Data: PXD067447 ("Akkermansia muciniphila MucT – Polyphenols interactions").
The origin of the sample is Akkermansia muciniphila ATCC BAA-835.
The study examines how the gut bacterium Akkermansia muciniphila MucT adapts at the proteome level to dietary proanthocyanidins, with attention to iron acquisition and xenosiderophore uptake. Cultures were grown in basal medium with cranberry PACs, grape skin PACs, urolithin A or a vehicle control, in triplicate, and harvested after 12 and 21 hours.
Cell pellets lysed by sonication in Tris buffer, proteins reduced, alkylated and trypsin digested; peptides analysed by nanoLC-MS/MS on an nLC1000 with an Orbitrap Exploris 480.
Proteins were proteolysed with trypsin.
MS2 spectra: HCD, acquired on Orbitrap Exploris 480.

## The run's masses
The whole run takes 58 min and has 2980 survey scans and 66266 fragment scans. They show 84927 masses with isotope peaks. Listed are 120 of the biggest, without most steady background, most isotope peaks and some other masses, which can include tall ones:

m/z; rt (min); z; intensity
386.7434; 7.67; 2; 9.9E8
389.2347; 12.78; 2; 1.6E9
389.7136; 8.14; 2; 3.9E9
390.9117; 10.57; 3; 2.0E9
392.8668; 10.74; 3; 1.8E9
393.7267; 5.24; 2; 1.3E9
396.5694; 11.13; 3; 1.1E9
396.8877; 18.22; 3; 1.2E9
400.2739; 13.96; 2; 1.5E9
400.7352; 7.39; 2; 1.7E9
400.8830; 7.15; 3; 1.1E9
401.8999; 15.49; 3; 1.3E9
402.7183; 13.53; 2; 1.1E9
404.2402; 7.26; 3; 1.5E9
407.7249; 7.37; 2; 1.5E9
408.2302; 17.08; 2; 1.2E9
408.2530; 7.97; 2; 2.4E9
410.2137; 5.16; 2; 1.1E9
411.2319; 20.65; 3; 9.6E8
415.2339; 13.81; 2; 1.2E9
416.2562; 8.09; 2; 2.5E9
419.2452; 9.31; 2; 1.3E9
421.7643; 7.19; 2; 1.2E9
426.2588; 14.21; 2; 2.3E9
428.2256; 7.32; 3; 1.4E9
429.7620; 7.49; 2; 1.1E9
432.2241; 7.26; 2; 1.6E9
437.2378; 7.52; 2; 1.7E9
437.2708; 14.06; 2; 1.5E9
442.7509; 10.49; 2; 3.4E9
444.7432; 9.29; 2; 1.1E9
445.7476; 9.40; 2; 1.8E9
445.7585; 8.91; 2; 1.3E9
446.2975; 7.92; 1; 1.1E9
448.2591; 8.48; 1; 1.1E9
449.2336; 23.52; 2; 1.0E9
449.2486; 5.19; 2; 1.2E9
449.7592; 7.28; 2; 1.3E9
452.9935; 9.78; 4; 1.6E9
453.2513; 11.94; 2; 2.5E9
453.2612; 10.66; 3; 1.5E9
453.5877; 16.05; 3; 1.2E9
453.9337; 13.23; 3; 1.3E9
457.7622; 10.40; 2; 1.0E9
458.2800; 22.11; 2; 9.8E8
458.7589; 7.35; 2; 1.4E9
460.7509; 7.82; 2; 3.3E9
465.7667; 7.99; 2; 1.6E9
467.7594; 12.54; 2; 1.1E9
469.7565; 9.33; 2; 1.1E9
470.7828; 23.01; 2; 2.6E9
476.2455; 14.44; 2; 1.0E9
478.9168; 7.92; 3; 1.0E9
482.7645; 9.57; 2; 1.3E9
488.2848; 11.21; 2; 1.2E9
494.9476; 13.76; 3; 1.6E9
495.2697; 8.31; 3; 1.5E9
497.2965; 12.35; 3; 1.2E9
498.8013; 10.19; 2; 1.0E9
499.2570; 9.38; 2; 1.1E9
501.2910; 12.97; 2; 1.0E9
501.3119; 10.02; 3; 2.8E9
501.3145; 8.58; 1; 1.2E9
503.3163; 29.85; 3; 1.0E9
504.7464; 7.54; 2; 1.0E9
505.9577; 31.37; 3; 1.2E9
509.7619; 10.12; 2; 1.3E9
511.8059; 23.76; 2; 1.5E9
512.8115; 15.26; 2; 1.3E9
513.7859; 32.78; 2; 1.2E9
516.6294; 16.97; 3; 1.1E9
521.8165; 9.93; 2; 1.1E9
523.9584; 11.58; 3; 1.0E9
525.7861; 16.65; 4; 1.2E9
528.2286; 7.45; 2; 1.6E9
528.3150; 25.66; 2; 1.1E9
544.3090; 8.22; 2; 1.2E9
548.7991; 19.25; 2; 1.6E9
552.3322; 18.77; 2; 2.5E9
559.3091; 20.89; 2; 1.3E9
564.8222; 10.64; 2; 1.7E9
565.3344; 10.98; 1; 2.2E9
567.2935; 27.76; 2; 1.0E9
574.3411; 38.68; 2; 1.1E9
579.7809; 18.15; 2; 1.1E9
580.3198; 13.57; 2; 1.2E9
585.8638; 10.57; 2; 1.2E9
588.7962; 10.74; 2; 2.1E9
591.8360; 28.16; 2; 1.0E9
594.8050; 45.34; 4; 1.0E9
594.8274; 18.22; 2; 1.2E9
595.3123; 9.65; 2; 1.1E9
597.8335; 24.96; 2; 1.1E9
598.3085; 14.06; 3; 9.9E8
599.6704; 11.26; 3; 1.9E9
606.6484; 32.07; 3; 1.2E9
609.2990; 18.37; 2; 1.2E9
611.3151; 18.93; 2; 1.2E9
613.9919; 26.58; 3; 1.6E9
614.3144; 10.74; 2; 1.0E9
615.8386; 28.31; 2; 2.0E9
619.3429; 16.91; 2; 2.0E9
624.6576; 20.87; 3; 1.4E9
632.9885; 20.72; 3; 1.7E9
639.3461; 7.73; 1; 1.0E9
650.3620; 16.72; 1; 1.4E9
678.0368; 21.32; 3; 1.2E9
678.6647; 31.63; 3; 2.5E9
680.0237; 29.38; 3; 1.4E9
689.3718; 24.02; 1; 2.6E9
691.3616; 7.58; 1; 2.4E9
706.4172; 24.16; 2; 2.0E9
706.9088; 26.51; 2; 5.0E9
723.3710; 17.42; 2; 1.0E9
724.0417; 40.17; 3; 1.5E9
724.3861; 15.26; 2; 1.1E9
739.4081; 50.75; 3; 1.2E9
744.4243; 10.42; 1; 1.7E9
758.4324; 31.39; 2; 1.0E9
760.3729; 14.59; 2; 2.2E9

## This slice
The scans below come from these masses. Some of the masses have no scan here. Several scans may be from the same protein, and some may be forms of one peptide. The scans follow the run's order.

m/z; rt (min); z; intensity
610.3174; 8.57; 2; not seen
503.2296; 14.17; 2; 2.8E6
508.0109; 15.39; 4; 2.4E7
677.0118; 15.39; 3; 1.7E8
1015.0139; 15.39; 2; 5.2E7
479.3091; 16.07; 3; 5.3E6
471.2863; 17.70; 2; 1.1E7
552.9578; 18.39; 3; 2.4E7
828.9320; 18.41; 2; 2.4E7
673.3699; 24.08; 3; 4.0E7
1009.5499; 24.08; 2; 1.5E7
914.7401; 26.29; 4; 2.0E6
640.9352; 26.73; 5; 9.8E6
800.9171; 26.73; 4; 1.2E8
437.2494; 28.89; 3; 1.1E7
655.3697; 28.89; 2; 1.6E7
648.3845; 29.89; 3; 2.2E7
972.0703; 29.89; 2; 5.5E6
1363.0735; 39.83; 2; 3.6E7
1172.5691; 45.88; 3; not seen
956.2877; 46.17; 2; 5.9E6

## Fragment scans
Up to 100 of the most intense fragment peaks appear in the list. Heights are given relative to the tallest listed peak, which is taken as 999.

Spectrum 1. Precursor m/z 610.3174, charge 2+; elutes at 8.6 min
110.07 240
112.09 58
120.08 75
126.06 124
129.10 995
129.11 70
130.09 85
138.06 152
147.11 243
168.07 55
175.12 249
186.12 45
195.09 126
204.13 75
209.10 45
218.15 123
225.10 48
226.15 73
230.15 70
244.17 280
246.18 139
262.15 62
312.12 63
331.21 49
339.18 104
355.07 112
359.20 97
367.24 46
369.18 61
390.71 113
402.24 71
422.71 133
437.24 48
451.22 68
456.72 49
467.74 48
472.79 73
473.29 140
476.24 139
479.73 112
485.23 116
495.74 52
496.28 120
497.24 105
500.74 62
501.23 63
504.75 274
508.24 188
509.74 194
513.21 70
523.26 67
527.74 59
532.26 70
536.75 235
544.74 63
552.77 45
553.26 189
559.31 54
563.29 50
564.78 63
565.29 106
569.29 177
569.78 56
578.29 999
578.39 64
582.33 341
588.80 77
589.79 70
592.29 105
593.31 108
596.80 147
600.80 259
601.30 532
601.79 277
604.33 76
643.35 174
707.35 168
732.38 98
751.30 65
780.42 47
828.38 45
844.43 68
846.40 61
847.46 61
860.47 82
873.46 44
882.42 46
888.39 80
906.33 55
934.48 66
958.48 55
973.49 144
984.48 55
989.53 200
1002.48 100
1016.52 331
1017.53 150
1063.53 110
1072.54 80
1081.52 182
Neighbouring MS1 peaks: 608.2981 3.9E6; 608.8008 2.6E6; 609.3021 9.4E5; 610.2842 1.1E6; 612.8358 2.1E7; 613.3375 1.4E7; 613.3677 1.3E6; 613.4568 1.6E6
Sequences that fit: not identified

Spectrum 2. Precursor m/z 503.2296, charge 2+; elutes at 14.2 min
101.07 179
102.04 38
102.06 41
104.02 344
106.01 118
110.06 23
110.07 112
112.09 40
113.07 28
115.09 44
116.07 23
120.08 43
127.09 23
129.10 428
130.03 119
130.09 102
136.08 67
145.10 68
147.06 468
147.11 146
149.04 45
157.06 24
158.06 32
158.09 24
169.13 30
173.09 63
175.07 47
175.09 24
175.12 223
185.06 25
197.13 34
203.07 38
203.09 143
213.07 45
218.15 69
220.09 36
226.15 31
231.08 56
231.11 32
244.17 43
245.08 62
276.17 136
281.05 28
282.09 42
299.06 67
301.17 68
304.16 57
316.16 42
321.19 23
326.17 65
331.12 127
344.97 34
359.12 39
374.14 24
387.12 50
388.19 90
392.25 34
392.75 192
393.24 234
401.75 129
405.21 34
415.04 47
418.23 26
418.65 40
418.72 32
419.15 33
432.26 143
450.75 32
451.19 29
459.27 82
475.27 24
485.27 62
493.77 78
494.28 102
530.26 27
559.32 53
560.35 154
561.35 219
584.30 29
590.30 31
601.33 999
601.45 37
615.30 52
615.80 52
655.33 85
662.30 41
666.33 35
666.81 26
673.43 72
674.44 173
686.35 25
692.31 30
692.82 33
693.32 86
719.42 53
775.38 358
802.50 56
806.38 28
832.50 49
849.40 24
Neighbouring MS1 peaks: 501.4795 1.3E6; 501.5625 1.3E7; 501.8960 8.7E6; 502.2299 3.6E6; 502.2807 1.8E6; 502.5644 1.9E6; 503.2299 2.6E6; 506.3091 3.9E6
Sequences that fit:
* SDDESVPTR | 25%
Protein: a variant or close relative of L-fucose transporter (Amuc_1833, B2UN40), if the peptide is right
Marked peaks: E immonium = 102.06, R-NH3 immonium = 112.09, y1-NH3 = 158.09, a2 = 175.07, y1 = 175.12, b2-H2O = 185.06, b2 = 203.07, y2 = 276.17, y8-NH3^2 = 451.19, y5 = 559.32

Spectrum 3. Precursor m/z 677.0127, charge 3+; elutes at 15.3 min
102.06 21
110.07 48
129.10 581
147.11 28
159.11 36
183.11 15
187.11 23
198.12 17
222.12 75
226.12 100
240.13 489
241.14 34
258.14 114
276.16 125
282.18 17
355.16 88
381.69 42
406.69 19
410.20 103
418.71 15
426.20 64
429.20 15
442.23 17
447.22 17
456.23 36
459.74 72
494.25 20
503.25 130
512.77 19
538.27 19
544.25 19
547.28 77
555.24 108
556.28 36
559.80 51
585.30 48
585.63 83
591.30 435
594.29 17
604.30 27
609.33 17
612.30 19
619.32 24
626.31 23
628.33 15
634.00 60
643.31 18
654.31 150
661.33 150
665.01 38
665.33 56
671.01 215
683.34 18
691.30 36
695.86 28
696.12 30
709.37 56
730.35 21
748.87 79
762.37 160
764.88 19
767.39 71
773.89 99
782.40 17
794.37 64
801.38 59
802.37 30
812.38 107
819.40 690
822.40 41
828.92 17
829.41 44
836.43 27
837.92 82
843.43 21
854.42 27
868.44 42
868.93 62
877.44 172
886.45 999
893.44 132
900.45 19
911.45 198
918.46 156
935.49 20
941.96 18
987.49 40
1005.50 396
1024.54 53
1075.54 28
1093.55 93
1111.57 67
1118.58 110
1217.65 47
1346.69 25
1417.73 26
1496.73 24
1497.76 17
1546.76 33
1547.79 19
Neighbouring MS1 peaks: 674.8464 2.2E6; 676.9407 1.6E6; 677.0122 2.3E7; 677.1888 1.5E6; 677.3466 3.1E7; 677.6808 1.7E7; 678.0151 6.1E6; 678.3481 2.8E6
Sequences that fit:
* EKPQEAEVISVGTGGRDEK | 99%
Protein: Co-chaperonin GroES (groES, B2UKV7)
Marked peaks: a1 = 102.06, y1-H2O = 129.10, y1 = 147.11, int. SV-CO = 159.11, int. SV = 187.11, int. PQ-CO = 198.12, int. PQ = 226.12, b2-H2O = 240.13, b2 = 258.14, y2 = 276.16, int. PQE = 355.16, y7^2 = 381.69, b7^2 = 406.69, y8^2 = 410.20, int. PQEA = 426.20, b8-H2O^2 = 447.22, b8^2 = 456.23, y9^2 = 459.74, y10-H2O^2 = 494.25, y10^2 = 503.25, b9^2 = 512.77, y4 = 547.28, int. PQEAE = 555.24, b10^2 = 556.28, y11^2 = 559.80, y17^3 = 591.30, b5-H2O = 594.29, y5 = 604.30, y12^2 = 609.33, b5 = 612.30, y18^3 = 634.00, y6-H2O = 643.31, int. PQEAEV = 654.31, y6 = 661.33, p-H2O^3 = 671.01, b6 = 683.34, y14^2 = 709.37, y7 = 762.37, y15-H2O^2 = 764.88, y15^2 = 773.89, b7-H2O = 794.37, y8-H2O = 801.38, y8-NH3 = 802.37, b7 = 812.38, y8 = 819.40, y16-H2O^2 = 828.92, y16-NH3^2 = 829.41, y16^2 = 837.92, b17-H2O^2 = 868.44, b17-NH3^2 = 868.93, b17^2 = 877.44, y17^2 = 886.45, b8-H2O = 893.44, y9-H2O = 900.45, b8 = 911.45, y9 = 918.46, b18^2 = 941.96, y10-H2O = 987.49, y10 = 1005.50, b9 = 1024.54, b10-H2O = 1093.55, b10 = 1111.57, y11 = 1118.58, y12 = 1217.65, y13 = 1346.69, y14 = 1417.73, y15 = 1546.76

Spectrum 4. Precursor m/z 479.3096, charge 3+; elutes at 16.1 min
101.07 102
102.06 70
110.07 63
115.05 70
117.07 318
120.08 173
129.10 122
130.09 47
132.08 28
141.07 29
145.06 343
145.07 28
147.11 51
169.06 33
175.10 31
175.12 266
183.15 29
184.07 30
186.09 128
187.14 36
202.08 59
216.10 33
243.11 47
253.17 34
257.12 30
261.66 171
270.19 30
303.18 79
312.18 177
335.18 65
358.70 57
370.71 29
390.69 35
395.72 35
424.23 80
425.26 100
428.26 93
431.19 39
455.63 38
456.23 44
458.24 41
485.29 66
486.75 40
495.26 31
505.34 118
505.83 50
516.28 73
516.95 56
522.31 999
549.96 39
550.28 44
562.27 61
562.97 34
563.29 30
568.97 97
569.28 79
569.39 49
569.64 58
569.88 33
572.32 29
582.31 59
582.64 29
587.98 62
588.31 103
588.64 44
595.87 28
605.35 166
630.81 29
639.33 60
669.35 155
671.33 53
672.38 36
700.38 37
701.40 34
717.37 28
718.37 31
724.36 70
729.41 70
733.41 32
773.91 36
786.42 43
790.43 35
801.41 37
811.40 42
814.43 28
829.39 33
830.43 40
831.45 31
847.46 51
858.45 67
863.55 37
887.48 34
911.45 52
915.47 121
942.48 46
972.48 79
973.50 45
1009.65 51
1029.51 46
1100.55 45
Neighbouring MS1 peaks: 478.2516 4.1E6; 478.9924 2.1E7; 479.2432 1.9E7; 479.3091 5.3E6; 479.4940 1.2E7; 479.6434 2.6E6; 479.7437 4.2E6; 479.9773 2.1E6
Sequences that fit:
* ANIKPLGQRVLVK | 90%
Protein: Co-chaperonin GroES (groES, B2UKV7)
Marked peaks: Q immonium = 101.07, y1-H2O = 129.10, y1-NH3 = 130.09, y1 = 147.11, b2-NH3 = 169.06, b2 = 186.09, y12^3 = 455.63, y9^2 = 505.34, b11^2 = 595.87, y9 = 1009.65
Looks chimeric with: SGGTIRPGFEGGQM[Oxidation]PLHR/4 at m/z 478.99, with b2 = 145.06, y1 = 175.12, b3 = 202.08, y2 = 312.18, y3 = 425.26, y4 = 522.31, y5 = 669.35, y8 = 911.45

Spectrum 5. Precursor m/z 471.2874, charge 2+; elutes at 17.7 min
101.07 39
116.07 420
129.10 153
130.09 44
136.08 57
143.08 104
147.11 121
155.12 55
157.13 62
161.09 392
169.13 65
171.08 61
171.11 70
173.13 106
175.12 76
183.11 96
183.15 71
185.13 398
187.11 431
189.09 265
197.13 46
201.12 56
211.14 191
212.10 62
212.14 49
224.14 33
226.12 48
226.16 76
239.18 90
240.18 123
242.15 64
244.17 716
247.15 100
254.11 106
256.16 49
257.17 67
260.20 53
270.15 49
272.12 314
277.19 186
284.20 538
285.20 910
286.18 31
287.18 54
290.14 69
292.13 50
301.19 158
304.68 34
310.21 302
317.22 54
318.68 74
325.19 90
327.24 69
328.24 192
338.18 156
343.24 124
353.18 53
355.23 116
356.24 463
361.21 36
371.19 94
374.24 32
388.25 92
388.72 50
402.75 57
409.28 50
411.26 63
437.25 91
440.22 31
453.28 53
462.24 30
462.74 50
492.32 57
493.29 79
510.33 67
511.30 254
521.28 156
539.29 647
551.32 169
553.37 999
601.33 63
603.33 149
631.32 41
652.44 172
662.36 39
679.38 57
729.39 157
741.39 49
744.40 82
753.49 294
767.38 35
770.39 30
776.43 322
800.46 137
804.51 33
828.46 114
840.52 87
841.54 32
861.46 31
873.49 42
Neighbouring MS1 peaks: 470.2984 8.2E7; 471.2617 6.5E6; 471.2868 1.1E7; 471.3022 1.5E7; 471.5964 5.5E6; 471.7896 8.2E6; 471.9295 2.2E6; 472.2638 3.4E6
Sequences that fit:
* TSTVPIVPK | 99%
Protein: L-fucose transporter (Amuc_1833, B2UN40)
Marked peaks: y1-H2O = 129.10, y1-NH3 = 130.09, y1 = 147.11, a2 = 161.09, b2-H2O = 171.08, b2 = 189.09, y2-H2O = 226.16, y2 = 244.17, b3-H2O = 272.12, y5^2 = 277.19, b3 = 290.14, int. VPI = 310.21, y3 = 343.24, b4-H2O = 371.19, int. TVPI = 411.26, y5 = 553.37, y6 = 652.44, y7 = 753.49, y8 = 840.52
Looks chimeric with: EGRPVPPQYAGLK/3 at m/z 471.26, with y2 = 260.20, y3 = 317.22, y4 = 388.25, b4 = 440.22, b5 = 539.29, y5 = 551.32, y6 = 679.38, y7 = 776.43, b8 = 861.46

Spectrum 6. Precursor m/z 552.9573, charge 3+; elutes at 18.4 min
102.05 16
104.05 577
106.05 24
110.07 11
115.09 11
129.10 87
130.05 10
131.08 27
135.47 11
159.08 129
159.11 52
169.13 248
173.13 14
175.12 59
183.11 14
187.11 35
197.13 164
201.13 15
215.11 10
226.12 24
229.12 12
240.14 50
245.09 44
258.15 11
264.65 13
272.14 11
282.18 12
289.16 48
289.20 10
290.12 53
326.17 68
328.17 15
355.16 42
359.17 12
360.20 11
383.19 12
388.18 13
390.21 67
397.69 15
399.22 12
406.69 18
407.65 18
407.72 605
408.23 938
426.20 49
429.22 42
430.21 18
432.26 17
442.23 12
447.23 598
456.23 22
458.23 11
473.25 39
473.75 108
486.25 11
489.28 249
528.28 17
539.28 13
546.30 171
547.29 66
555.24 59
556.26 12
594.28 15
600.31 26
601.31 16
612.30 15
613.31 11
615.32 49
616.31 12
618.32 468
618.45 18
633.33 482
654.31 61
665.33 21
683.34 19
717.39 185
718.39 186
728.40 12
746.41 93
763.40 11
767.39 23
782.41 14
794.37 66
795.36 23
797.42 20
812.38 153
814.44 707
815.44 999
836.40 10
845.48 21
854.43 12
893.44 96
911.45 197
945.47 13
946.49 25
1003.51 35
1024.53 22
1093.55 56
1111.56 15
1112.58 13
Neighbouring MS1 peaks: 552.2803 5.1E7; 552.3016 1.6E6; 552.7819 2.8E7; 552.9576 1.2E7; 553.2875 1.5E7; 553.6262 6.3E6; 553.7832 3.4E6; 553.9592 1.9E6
Compared with scan 3, the neutral mass is about 372.17 Da lighter. Shared peaks include that scan's b5, b6, b7, b7^2, b8, b8^2, b9 and b10. Moved by the same mass: scan 3's y4 to 175.12 (y1 here), y6 to 289.16 (y3 here), y7 to 390.21 (y4 here), y8 to 447.23 (y5 here), y9 to 546.30 (y6 here).
Sequences that fit:
* EKPQEAEVISVGTGGR | 99%
Protein: Co-chaperonin GroES (groES, B2UKV7)
Marked peaks: a1 = 102.05, y1 = 175.12, y2-NH3 = 215.11, b2-H2O = 240.14, b2 = 258.15, y6-H2O^2 = 264.65, y3-NH3 = 272.14, y3 = 289.16, int. PQE = 355.16, y4 = 390.21, b7-H2O^2 = 397.69, b7^2 = 406.69, int. PQEA = 426.20, y5-H2O = 429.22, y5-NH3 = 430.21, y5 = 447.23, b8^2 = 456.23, y6-H2O = 528.28, y6 = 546.30, int. PQEAE = 555.24, b5-H2O = 594.28, b5 = 612.30, y7-H2O = 615.32, y7-NH3 = 616.31, y7 = 633.33, int. PQEAEV = 654.31, b6-H2O = 665.33, b6 = 683.34, y8-H2O = 728.40, y8 = 746.41, b7-H2O = 794.37, b7-NH3 = 795.36, b7 = 812.38, y9 = 845.48, b8-H2O = 893.44, b8 = 911.45, b9 = 1024.53, b10-H2O = 1093.55, b10 = 1111.56
Looks chimeric with: TGMPVEGGSLR/2 at m/z 552.28, with b2 = 159.08, b3 = 290.12, y4 = 432.26, y5 = 489.28, y6 = 618.32, y7 = 717.39, y8 = 814.44

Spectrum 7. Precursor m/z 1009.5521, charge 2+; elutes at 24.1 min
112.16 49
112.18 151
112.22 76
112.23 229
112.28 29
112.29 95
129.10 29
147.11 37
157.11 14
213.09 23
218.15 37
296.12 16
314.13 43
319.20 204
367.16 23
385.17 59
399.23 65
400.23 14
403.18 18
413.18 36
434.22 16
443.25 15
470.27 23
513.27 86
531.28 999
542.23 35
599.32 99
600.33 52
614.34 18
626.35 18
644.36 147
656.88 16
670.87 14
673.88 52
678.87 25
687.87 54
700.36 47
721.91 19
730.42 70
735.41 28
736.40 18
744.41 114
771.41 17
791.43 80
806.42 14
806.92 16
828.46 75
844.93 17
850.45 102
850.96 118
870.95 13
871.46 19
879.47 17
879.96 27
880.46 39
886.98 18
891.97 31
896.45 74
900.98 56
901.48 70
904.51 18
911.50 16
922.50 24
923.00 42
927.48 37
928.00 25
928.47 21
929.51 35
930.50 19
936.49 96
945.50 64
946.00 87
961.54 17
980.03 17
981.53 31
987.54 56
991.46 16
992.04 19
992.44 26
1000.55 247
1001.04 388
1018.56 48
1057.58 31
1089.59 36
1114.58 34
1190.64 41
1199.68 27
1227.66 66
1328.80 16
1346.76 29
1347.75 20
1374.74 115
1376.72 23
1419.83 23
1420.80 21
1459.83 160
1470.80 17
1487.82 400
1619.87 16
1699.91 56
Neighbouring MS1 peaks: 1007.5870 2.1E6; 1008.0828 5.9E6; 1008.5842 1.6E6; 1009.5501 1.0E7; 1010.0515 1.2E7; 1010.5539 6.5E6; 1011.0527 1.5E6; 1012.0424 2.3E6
Sequences that fit:
* RIEAETKTAGGLFLPDTAK | 99%
Protein: Co-chaperonin GroES (groES, B2UKV7)
Marked peaks: y1-H2O = 129.10, y1 = 147.11, int. PD = 213.09, y2 = 218.15, int. PDT-H2O = 296.12, int. PDT = 314.13, y3 = 319.20, int. PDTA = 385.17, b3 = 399.23, y4 = 434.22, b4 = 470.27, y5-H2O = 513.27, y5 = 531.28, b5 = 599.32, b12^2 = 614.34, y6-H2O = 626.35, y6 = 644.36, b13-H2O^2 = 678.87, b13^2 = 687.87, b6 = 700.36, b14-H2O^2 = 735.41, b14^2 = 744.41, y7 = 791.43, b7 = 828.46, b16^2 = 850.45, b16^2 13C = 850.96, b17-H2O^2 = 891.97, b17^2 = 900.98, b17^2 13C = 901.48, y8 = 904.51, b8-H2O = 911.50, b18-H2O^2 = 927.48, b8 = 929.51, b18^2 = 936.49, y9 = 961.54, b9 = 1000.55, p-NH3^2 = 1001.04, y10 = 1018.56, y11 = 1089.59, b11 = 1114.58, y12 = 1190.64, a12 = 1199.68, b12 = 1227.66, b13 = 1374.74, a14 = 1459.83, b14-NH3 = 1470.80, b14 = 1487.82, y16 = 1619.87, b16 = 1699.91

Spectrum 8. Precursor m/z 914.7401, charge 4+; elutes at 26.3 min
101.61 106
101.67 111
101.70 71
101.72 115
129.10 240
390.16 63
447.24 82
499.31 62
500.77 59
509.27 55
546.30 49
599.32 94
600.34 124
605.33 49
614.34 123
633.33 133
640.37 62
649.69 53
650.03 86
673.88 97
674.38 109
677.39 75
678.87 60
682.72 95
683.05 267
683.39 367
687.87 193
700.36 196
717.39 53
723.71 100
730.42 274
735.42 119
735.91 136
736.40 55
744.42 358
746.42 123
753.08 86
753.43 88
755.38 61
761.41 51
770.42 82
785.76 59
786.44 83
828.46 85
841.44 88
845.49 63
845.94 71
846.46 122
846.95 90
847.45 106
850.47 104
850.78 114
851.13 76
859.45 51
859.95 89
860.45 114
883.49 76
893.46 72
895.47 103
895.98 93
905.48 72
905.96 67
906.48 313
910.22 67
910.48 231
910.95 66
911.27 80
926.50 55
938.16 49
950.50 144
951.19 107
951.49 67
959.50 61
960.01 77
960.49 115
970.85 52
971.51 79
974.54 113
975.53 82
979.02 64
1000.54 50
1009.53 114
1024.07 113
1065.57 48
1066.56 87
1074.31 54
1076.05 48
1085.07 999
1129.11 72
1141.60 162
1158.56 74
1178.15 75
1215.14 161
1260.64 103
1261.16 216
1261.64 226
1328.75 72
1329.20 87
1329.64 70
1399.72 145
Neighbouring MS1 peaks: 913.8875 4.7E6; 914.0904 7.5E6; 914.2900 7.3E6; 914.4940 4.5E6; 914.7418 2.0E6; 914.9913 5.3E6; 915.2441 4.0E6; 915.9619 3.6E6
Against scan 7, this peptide measures about 1637.84 Da heavier. The peaks in common include that scan's b5, b6, b7, b9, b12^2, b13^2, b14^2 and b16^2.
Sequences that fit:
* RIEAETKTAGGLFLPDTAKEKPQEAEVISVGTGGR | 90%
Protein: Co-chaperonin GroES (groES, B2UKV7)
Marked peaks: y5 = 447.24, b9^2 = 500.77, y6 = 546.30, b5 = 599.32, b12-H2O^2 = 605.33, b12^2 = 614.34, y7 = 633.33, b13-H2O^2 = 678.87, b13^2 = 687.87, b6 = 700.36, y21^3 = 723.71, b14-H2O^2 = 735.42, b14-NH3^2 = 735.91, b14^2 = 744.42, y8 = 746.42, b21^3 = 753.08, y22^3 = 761.41, b7 = 828.46, b16-H2O^2 = 841.44, y9 = 845.49, y33^4 = 847.45, b16^2 = 850.47, p-H2O^4 = 910.22, p-NH3^4 = 910.48, b27^3 = 970.85, y10 = 974.54, y19^2 = 979.02, b9 = 1000.54, y21-H2O^2 = 1076.05, y21^2 = 1085.07, b21^2 = 1129.11, y22^2 = 1141.60, y23^2 = 1215.14, y14 = 1399.72

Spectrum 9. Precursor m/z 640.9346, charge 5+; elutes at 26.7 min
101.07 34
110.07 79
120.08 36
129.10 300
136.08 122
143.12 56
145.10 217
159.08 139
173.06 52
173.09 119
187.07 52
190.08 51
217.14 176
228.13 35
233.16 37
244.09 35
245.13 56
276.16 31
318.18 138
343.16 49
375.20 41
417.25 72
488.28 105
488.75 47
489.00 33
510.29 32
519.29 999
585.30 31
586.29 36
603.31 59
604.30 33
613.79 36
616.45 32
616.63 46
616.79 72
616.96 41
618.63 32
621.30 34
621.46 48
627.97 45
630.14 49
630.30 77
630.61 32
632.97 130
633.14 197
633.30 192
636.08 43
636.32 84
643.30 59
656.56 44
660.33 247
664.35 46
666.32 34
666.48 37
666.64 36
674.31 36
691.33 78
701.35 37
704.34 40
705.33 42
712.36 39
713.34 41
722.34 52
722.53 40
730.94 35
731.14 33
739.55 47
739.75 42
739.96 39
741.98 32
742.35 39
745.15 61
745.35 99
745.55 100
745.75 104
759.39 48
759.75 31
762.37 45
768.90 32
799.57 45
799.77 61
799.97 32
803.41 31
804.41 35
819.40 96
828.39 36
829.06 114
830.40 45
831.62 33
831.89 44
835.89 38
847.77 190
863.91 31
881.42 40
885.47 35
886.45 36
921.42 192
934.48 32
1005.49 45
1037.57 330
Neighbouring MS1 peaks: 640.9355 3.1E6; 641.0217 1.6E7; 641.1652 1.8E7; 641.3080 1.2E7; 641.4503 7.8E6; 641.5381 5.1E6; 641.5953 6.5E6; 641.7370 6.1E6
Against scan 3, the neutral mass is about 1171.62 Da heavier. The peaks in common include that scan's y2, y5, y7, y8, y10 and y17^2.
Sequences that fit:
* TAGGLFLPDTAKEKPQEAEVISVGTGGRDEK | 90%
Protein: Co-chaperonin GroES (groES, B2UKV7)
Marked peaks: Q immonium = 101.07, F immonium = 120.08, y1-H2O = 129.10, a2 = 145.10, b2 = 173.09, y2 = 276.16, y5-H2O = 586.29, y5 = 604.30, y6-H2O = 643.30, y7-NH3 = 745.35, y7 = 762.37, y8 = 819.40, y24^3 = 847.77, b27^3 = 885.47, y17^2 = 886.45, y26^3 = 934.48, y10 = 1005.49

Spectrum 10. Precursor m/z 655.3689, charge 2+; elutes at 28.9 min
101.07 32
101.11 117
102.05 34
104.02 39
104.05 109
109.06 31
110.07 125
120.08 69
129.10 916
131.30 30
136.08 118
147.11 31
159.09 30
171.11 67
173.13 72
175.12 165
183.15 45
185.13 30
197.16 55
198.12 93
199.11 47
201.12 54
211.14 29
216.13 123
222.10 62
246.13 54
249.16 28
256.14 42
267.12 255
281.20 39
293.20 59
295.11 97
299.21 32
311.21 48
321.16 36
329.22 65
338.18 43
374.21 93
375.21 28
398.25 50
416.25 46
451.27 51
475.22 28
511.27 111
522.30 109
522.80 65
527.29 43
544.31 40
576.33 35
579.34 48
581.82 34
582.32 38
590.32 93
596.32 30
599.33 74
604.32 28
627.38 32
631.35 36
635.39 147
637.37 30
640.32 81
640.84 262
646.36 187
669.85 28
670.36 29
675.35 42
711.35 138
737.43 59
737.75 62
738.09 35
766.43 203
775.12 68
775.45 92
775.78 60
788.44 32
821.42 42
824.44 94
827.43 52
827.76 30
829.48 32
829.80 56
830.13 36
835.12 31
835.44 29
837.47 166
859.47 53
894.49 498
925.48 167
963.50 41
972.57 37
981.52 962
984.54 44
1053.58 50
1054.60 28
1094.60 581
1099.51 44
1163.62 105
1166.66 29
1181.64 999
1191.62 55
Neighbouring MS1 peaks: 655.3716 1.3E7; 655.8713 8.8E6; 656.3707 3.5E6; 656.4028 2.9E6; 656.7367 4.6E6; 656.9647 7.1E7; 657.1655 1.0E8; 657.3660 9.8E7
Sequences that fit:
* KSLSGAMLALYR | 99%
Protein: L-fucose transporter (Amuc_1833, B2UN40)
Marked peaks: a1 = 101.11, M immonium = 104.05, Y immonium = 136.08, int. SL-CO = 173.13, y1 = 175.12, int. LA = 185.13, b2-H2O = 198.12, b2-NH3 = 199.11, int. SL = 201.12, b2 = 216.13, b3-H2O = 311.21, y2-NH3 = 321.16, b3 = 329.22, y2 = 338.18, b4 = 416.25, y3 = 451.27, y4 = 522.30, b6 = 544.31, y11-H2O^2 = 582.32, y5 = 635.39, p-H2O^2 = 646.36, b7 = 675.35, y6 = 766.43, b8 = 788.44, y7 = 837.47, b9 = 859.47, y8 = 894.49, y9-H2O = 963.50, y9 = 981.52, y10 = 1094.60, y11-H2O = 1163.62, y11 = 1181.64

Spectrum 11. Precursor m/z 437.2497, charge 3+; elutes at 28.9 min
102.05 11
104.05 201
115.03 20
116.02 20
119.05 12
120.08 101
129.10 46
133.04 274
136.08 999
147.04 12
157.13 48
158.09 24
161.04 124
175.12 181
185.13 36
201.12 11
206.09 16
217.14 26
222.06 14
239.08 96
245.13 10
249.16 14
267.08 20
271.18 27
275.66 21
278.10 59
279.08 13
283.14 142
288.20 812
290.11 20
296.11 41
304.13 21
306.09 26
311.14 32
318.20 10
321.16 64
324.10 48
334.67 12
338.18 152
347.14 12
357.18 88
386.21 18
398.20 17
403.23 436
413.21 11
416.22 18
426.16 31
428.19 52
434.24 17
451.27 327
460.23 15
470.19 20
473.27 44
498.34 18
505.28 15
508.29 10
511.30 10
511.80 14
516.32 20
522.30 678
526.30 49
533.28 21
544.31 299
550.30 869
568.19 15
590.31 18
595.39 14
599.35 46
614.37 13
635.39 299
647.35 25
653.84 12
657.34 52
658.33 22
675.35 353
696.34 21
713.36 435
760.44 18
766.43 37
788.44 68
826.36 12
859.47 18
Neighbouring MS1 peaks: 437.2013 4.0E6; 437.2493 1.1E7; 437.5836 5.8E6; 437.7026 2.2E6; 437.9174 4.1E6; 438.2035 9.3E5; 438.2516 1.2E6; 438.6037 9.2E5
The same neutral mass as scan 10, at another charge and at about the same time. The peaks in common include that scan's b8, b9, y1, y2, y3, y4, y5 and y6.
Sequences that fit:
* KSLSGAMLALYR | 99%
Protein: L-fucose transporter (Amuc_1833, B2UN40)
Marked peaks: M immonium = 104.05, Y immonium = 136.08, int. LA-CO = 157.13, y1-NH3 = 158.09, y1 = 175.12, int. LA = 185.13, int. SL = 201.12, int. ML-CO = 217.14, int. ML = 245.13, y5^2 = 318.20, y2-NH3 = 321.16, y2 = 338.18, int. SGAM = 347.14, b8-NH3^2 = 386.21, y3-NH3 = 434.24, y3 = 451.27, b5 = 473.27, y4-NH3 = 505.28, y4 = 522.30, b6-H2O = 526.30, b6 = 544.31, y5 = 635.39, a7 = 647.35, b7-H2O = 657.34, b7 = 675.35, a8 = 760.44, y6 = 766.43, b8 = 788.44, b9 = 859.47
Looks chimeric with: GCYFDLR/2 at m/z 437.20, with b2 = 161.04, y2 = 288.20, b3 = 324.10, y3 = 403.23, y4 = 550.30, y5 = 713.36

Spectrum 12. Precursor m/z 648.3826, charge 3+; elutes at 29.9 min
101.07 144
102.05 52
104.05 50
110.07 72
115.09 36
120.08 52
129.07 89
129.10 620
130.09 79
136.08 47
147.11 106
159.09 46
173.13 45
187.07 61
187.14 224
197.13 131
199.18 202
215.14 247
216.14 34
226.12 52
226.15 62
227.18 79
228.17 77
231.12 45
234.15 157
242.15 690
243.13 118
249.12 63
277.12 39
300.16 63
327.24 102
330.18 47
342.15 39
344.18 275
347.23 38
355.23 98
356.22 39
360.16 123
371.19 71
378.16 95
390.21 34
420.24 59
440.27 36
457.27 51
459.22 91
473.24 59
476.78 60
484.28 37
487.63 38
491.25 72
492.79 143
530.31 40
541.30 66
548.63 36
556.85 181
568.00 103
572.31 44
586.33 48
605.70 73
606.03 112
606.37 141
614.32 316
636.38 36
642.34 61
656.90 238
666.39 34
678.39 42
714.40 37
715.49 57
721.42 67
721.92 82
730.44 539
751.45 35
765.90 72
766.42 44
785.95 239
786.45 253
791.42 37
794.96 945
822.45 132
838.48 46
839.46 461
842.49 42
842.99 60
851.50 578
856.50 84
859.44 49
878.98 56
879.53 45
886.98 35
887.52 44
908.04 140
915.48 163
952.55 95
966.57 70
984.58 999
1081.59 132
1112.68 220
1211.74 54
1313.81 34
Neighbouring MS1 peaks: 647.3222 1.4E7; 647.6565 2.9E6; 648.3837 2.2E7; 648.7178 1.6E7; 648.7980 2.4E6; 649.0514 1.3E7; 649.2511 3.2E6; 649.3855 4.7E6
Sequences that fit:
* GALIEFTVKPGDRVLISK | 99%
Protein: Co-chaperonin GroES (groES, B2UKV7)
Marked peaks: a2 = 101.07, E immonium = 102.05, F immonium = 120.08, b2 = 129.07, y1-H2O = 129.10, y1-NH3 = 130.09, y1 = 147.11, int. LI-CO = 199.18, y2-H2O = 216.14, int. KP = 226.15, int. LI = 227.18, int. VK = 228.17, int. FT-H2O = 231.12, y2 = 234.15, b3 = 242.15, int. FT = 249.12, int. EF = 277.12, a4 = 327.24, y3 = 347.23, b4 = 355.23, int. EFT-H2O = 360.16, int. EFT = 378.16, int. IEF = 390.21, b5 = 484.28, int. IEFT = 491.25, y9^2 = 492.79, y10^2 = 556.85, y15^3 = 568.00, y16^3 = 605.70, y16^3 13C = 606.03, y11^2 = 606.37, y12^2 = 656.90, y6 = 715.49, y13-H2O^2 = 721.42, y13-NH3^2 = 721.92, y13^2 = 730.44, y14-H2O^2 = 785.95, y14-NH3^2 = 786.45, y14^2 = 794.96, y15-H2O^2 = 842.49, y15-NH3^2 = 842.99, y15^2 = 851.50, y8 = 887.52, y16^2 = 908.04, y9-H2O = 966.57, y9 = 984.58, y10 = 1112.68, y11 = 1211.74

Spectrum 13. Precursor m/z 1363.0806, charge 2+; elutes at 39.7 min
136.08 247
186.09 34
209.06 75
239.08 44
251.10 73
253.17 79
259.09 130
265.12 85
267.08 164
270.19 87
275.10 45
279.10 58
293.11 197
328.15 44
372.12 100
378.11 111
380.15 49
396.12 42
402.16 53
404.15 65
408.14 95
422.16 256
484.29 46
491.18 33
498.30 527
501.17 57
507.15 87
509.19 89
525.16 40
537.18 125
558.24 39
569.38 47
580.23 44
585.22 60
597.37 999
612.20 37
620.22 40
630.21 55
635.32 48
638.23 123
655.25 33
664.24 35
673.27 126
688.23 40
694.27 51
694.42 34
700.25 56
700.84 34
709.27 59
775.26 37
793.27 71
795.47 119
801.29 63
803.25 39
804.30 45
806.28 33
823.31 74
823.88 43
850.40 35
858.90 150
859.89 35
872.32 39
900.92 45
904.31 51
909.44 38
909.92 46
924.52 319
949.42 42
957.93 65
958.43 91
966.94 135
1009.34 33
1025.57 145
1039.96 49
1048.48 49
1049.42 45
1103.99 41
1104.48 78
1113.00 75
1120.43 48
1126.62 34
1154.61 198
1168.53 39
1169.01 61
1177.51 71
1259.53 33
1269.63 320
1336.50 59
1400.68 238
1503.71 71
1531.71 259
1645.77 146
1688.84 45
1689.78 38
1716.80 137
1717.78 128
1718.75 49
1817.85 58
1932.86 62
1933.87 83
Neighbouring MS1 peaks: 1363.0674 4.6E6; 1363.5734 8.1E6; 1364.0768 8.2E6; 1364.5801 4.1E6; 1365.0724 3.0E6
Sequences that fit:
* IRLDVPTETEDMMNATDYEEYCS | 90%
Protein: Glycine cleavage system H protein (gcvH, B2UNH3)
Marked peaks: Y immonium = 136.08, int. NA = 186.09, y2 = 209.06, int. YC-CO = 239.08, int. DY-CO = 251.10, b2-NH3 = 253.17, int. EE = 259.09, int. YE-CO = 265.12, int. YC = 267.08, b2 = 270.19, int. YE-H2O = 275.10, int. DY = 279.10, int. YE = 293.11, int. PTE = 328.15, y3 = 372.12, int. EYC-H2O = 378.11, int. TDY = 380.15, int. EYC = 396.12, int. NATD = 402.16, int. YEE-H2O = 404.15, int. DYE = 408.14, int. YEE = 422.16, int. RLDV = 484.29, b4 = 498.30, y4 = 501.17, int. EDMM = 507.15, int. TDYE = 509.19, int. EEYC = 525.16, int. DYEE = 537.18, int. PTETE = 558.24, a5 = 569.38, int. YEEY = 585.22, b5 = 597.37, y5-H2O = 612.20, y5 = 630.21, b11^2 = 635.32, int. PTETED = 673.27, b6 = 694.42, b12^2 = 700.84, y6-H2O = 775.26, y6 = 793.27, b7 = 795.47, b15^2 = 858.90, b16-NH3^2 = 900.92, b8 = 924.52, b17-H2O^2 = 957.93, b17-NH3^2 = 958.43, b17^2 = 966.94, y8 = 1009.34, b9 = 1025.57, b18-NH3^2 = 1039.96, b18^2 = 1048.48, b19-H2O^2 = 1103.99, b19-NH3^2 = 1104.48, b19^2 = 1113.00, a10 = 1126.62, b10 = 1154.61, b20-NH3^2 = 1169.01, b20^2 = 1177.51, b11 = 1269.63, b12 = 1400.68, a13 = 1503.71, b13 = 1531.71, b14 = 1645.77, b15 = 1716.80, b16 = 1817.85, b17 = 1932.86, b17 13C = 1933.87

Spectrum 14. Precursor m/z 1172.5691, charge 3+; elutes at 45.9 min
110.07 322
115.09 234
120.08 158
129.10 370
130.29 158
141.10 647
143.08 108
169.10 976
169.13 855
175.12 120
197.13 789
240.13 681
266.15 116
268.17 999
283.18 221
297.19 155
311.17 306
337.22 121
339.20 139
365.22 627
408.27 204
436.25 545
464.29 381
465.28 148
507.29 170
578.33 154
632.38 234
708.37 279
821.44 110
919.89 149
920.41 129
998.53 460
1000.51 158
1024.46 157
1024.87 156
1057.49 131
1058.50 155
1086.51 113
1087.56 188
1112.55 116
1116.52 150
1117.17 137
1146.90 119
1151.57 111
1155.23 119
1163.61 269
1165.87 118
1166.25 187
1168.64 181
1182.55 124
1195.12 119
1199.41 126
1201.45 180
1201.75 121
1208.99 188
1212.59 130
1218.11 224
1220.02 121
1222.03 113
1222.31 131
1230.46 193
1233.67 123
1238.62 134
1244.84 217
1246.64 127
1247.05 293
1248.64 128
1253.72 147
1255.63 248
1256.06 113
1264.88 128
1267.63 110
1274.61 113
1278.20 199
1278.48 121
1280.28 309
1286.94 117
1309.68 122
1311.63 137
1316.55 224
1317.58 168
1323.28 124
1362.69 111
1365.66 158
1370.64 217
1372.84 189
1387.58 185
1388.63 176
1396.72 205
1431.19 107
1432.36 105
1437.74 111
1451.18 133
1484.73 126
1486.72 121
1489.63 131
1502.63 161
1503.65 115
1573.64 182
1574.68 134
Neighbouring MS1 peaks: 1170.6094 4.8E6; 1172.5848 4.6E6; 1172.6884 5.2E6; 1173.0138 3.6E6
Sequences that fit: unidentified

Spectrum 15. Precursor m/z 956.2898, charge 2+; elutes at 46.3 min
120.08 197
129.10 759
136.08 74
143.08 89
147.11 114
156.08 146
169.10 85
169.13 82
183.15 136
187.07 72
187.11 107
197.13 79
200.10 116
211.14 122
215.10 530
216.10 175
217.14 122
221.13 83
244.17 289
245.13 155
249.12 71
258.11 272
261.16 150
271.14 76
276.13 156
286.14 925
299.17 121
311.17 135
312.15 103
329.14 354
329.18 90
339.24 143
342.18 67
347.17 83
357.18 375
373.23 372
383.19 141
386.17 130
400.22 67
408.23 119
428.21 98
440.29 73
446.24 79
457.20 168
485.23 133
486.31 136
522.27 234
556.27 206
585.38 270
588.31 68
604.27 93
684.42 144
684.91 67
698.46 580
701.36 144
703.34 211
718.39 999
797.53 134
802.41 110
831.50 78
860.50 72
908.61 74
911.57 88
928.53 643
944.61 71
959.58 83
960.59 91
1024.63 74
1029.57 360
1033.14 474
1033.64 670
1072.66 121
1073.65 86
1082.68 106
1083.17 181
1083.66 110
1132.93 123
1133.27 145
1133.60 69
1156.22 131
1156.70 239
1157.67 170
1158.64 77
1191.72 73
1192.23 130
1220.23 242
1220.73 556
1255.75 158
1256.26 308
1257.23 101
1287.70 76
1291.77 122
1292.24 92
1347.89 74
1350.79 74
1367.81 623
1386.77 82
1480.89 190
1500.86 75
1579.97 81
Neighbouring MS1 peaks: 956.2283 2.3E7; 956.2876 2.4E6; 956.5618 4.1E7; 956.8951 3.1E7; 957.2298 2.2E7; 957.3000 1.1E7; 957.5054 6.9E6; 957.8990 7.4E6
Sequences that fit: unknown
Seems to contain ions of: VDAAAGAFVPFKLVLPLKTPIPVNFNK/3 at m/z 956.23, with y1 = 147.11, b2 = 215.10, y2 = 261.16, b3 = 286.14, b4 = 357.18, y3 = 408.23, b5 = 428.21, b6 = 485.23, y4 = 522.27, b7 = 556.27, b8 = 703.34, y6 = 718.39, b9 = 802.41, y8 = 928.53, y9 = 1029.57, y10 = 1157.67, y12 = 1367.81, b14 = 1386.77, y13 = 1480.89, y14 = 1579.97

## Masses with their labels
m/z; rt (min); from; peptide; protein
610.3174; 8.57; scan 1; unknown; -
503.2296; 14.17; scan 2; SDDESVPTR (only a guess); a variant or close relative of L-fucose transporter (B2UN40), if the peptide is right
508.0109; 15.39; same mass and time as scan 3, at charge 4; EKPQEAEVISVGTGGRDEK; groES
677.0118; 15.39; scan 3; EKPQEAEVISVGTGGRDEK; groES
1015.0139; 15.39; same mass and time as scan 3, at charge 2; EKPQEAEVISVGTGGRDEK; groES
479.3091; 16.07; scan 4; ANIKPLGQRVLVK; groES
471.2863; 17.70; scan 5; TSTVPIVPK; L-fucose transporter (B2UN40)
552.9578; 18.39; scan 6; EKPQEAEVISVGTGGR; groES
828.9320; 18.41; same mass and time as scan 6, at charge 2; EKPQEAEVISVGTGGR; groES
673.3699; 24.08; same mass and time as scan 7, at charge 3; RIEAETKTAGGLFLPDTAK; groES
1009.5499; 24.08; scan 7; RIEAETKTAGGLFLPDTAK; groES
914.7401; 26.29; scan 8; RIEAETKTAGGLFLPDTAKEKPQEAEVISVGTGGR; groES
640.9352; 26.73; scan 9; TAGGLFLPDTAKEKPQEAEVISVGTGGRDEK; groES
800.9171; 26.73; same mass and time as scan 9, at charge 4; TAGGLFLPDTAKEKPQEAEVISVGTGGRDEK; groES
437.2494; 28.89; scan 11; KSLSGAMLALYR; L-fucose transporter (B2UN40)
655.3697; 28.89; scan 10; KSLSGAMLALYR; L-fucose transporter (B2UN40)
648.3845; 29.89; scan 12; GALIEFTVKPGDRVLISK; groES
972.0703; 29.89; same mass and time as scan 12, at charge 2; GALIEFTVKPGDRVLISK; groES
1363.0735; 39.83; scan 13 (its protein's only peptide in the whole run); IRLDVPTETEDMMNATDYEEYCS; gcvH (rests on one peptide)
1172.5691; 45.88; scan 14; unknown; -
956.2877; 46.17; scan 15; unknown; -

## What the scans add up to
- Scans 3, 4, 6, 7, 8, 9 and 12: 7 peptides of Co-chaperonin GroES (groES, B2UKV7). These scans cover residues 2-70 of its 96 residues.
- Scans 5, 10 and 11: 2 peptides of L-fucose transporter (Amuc_1833, B2UN40). These scans cover residues 6-14 and 476-487 of its 644 residues. Scan 2 may belong here too.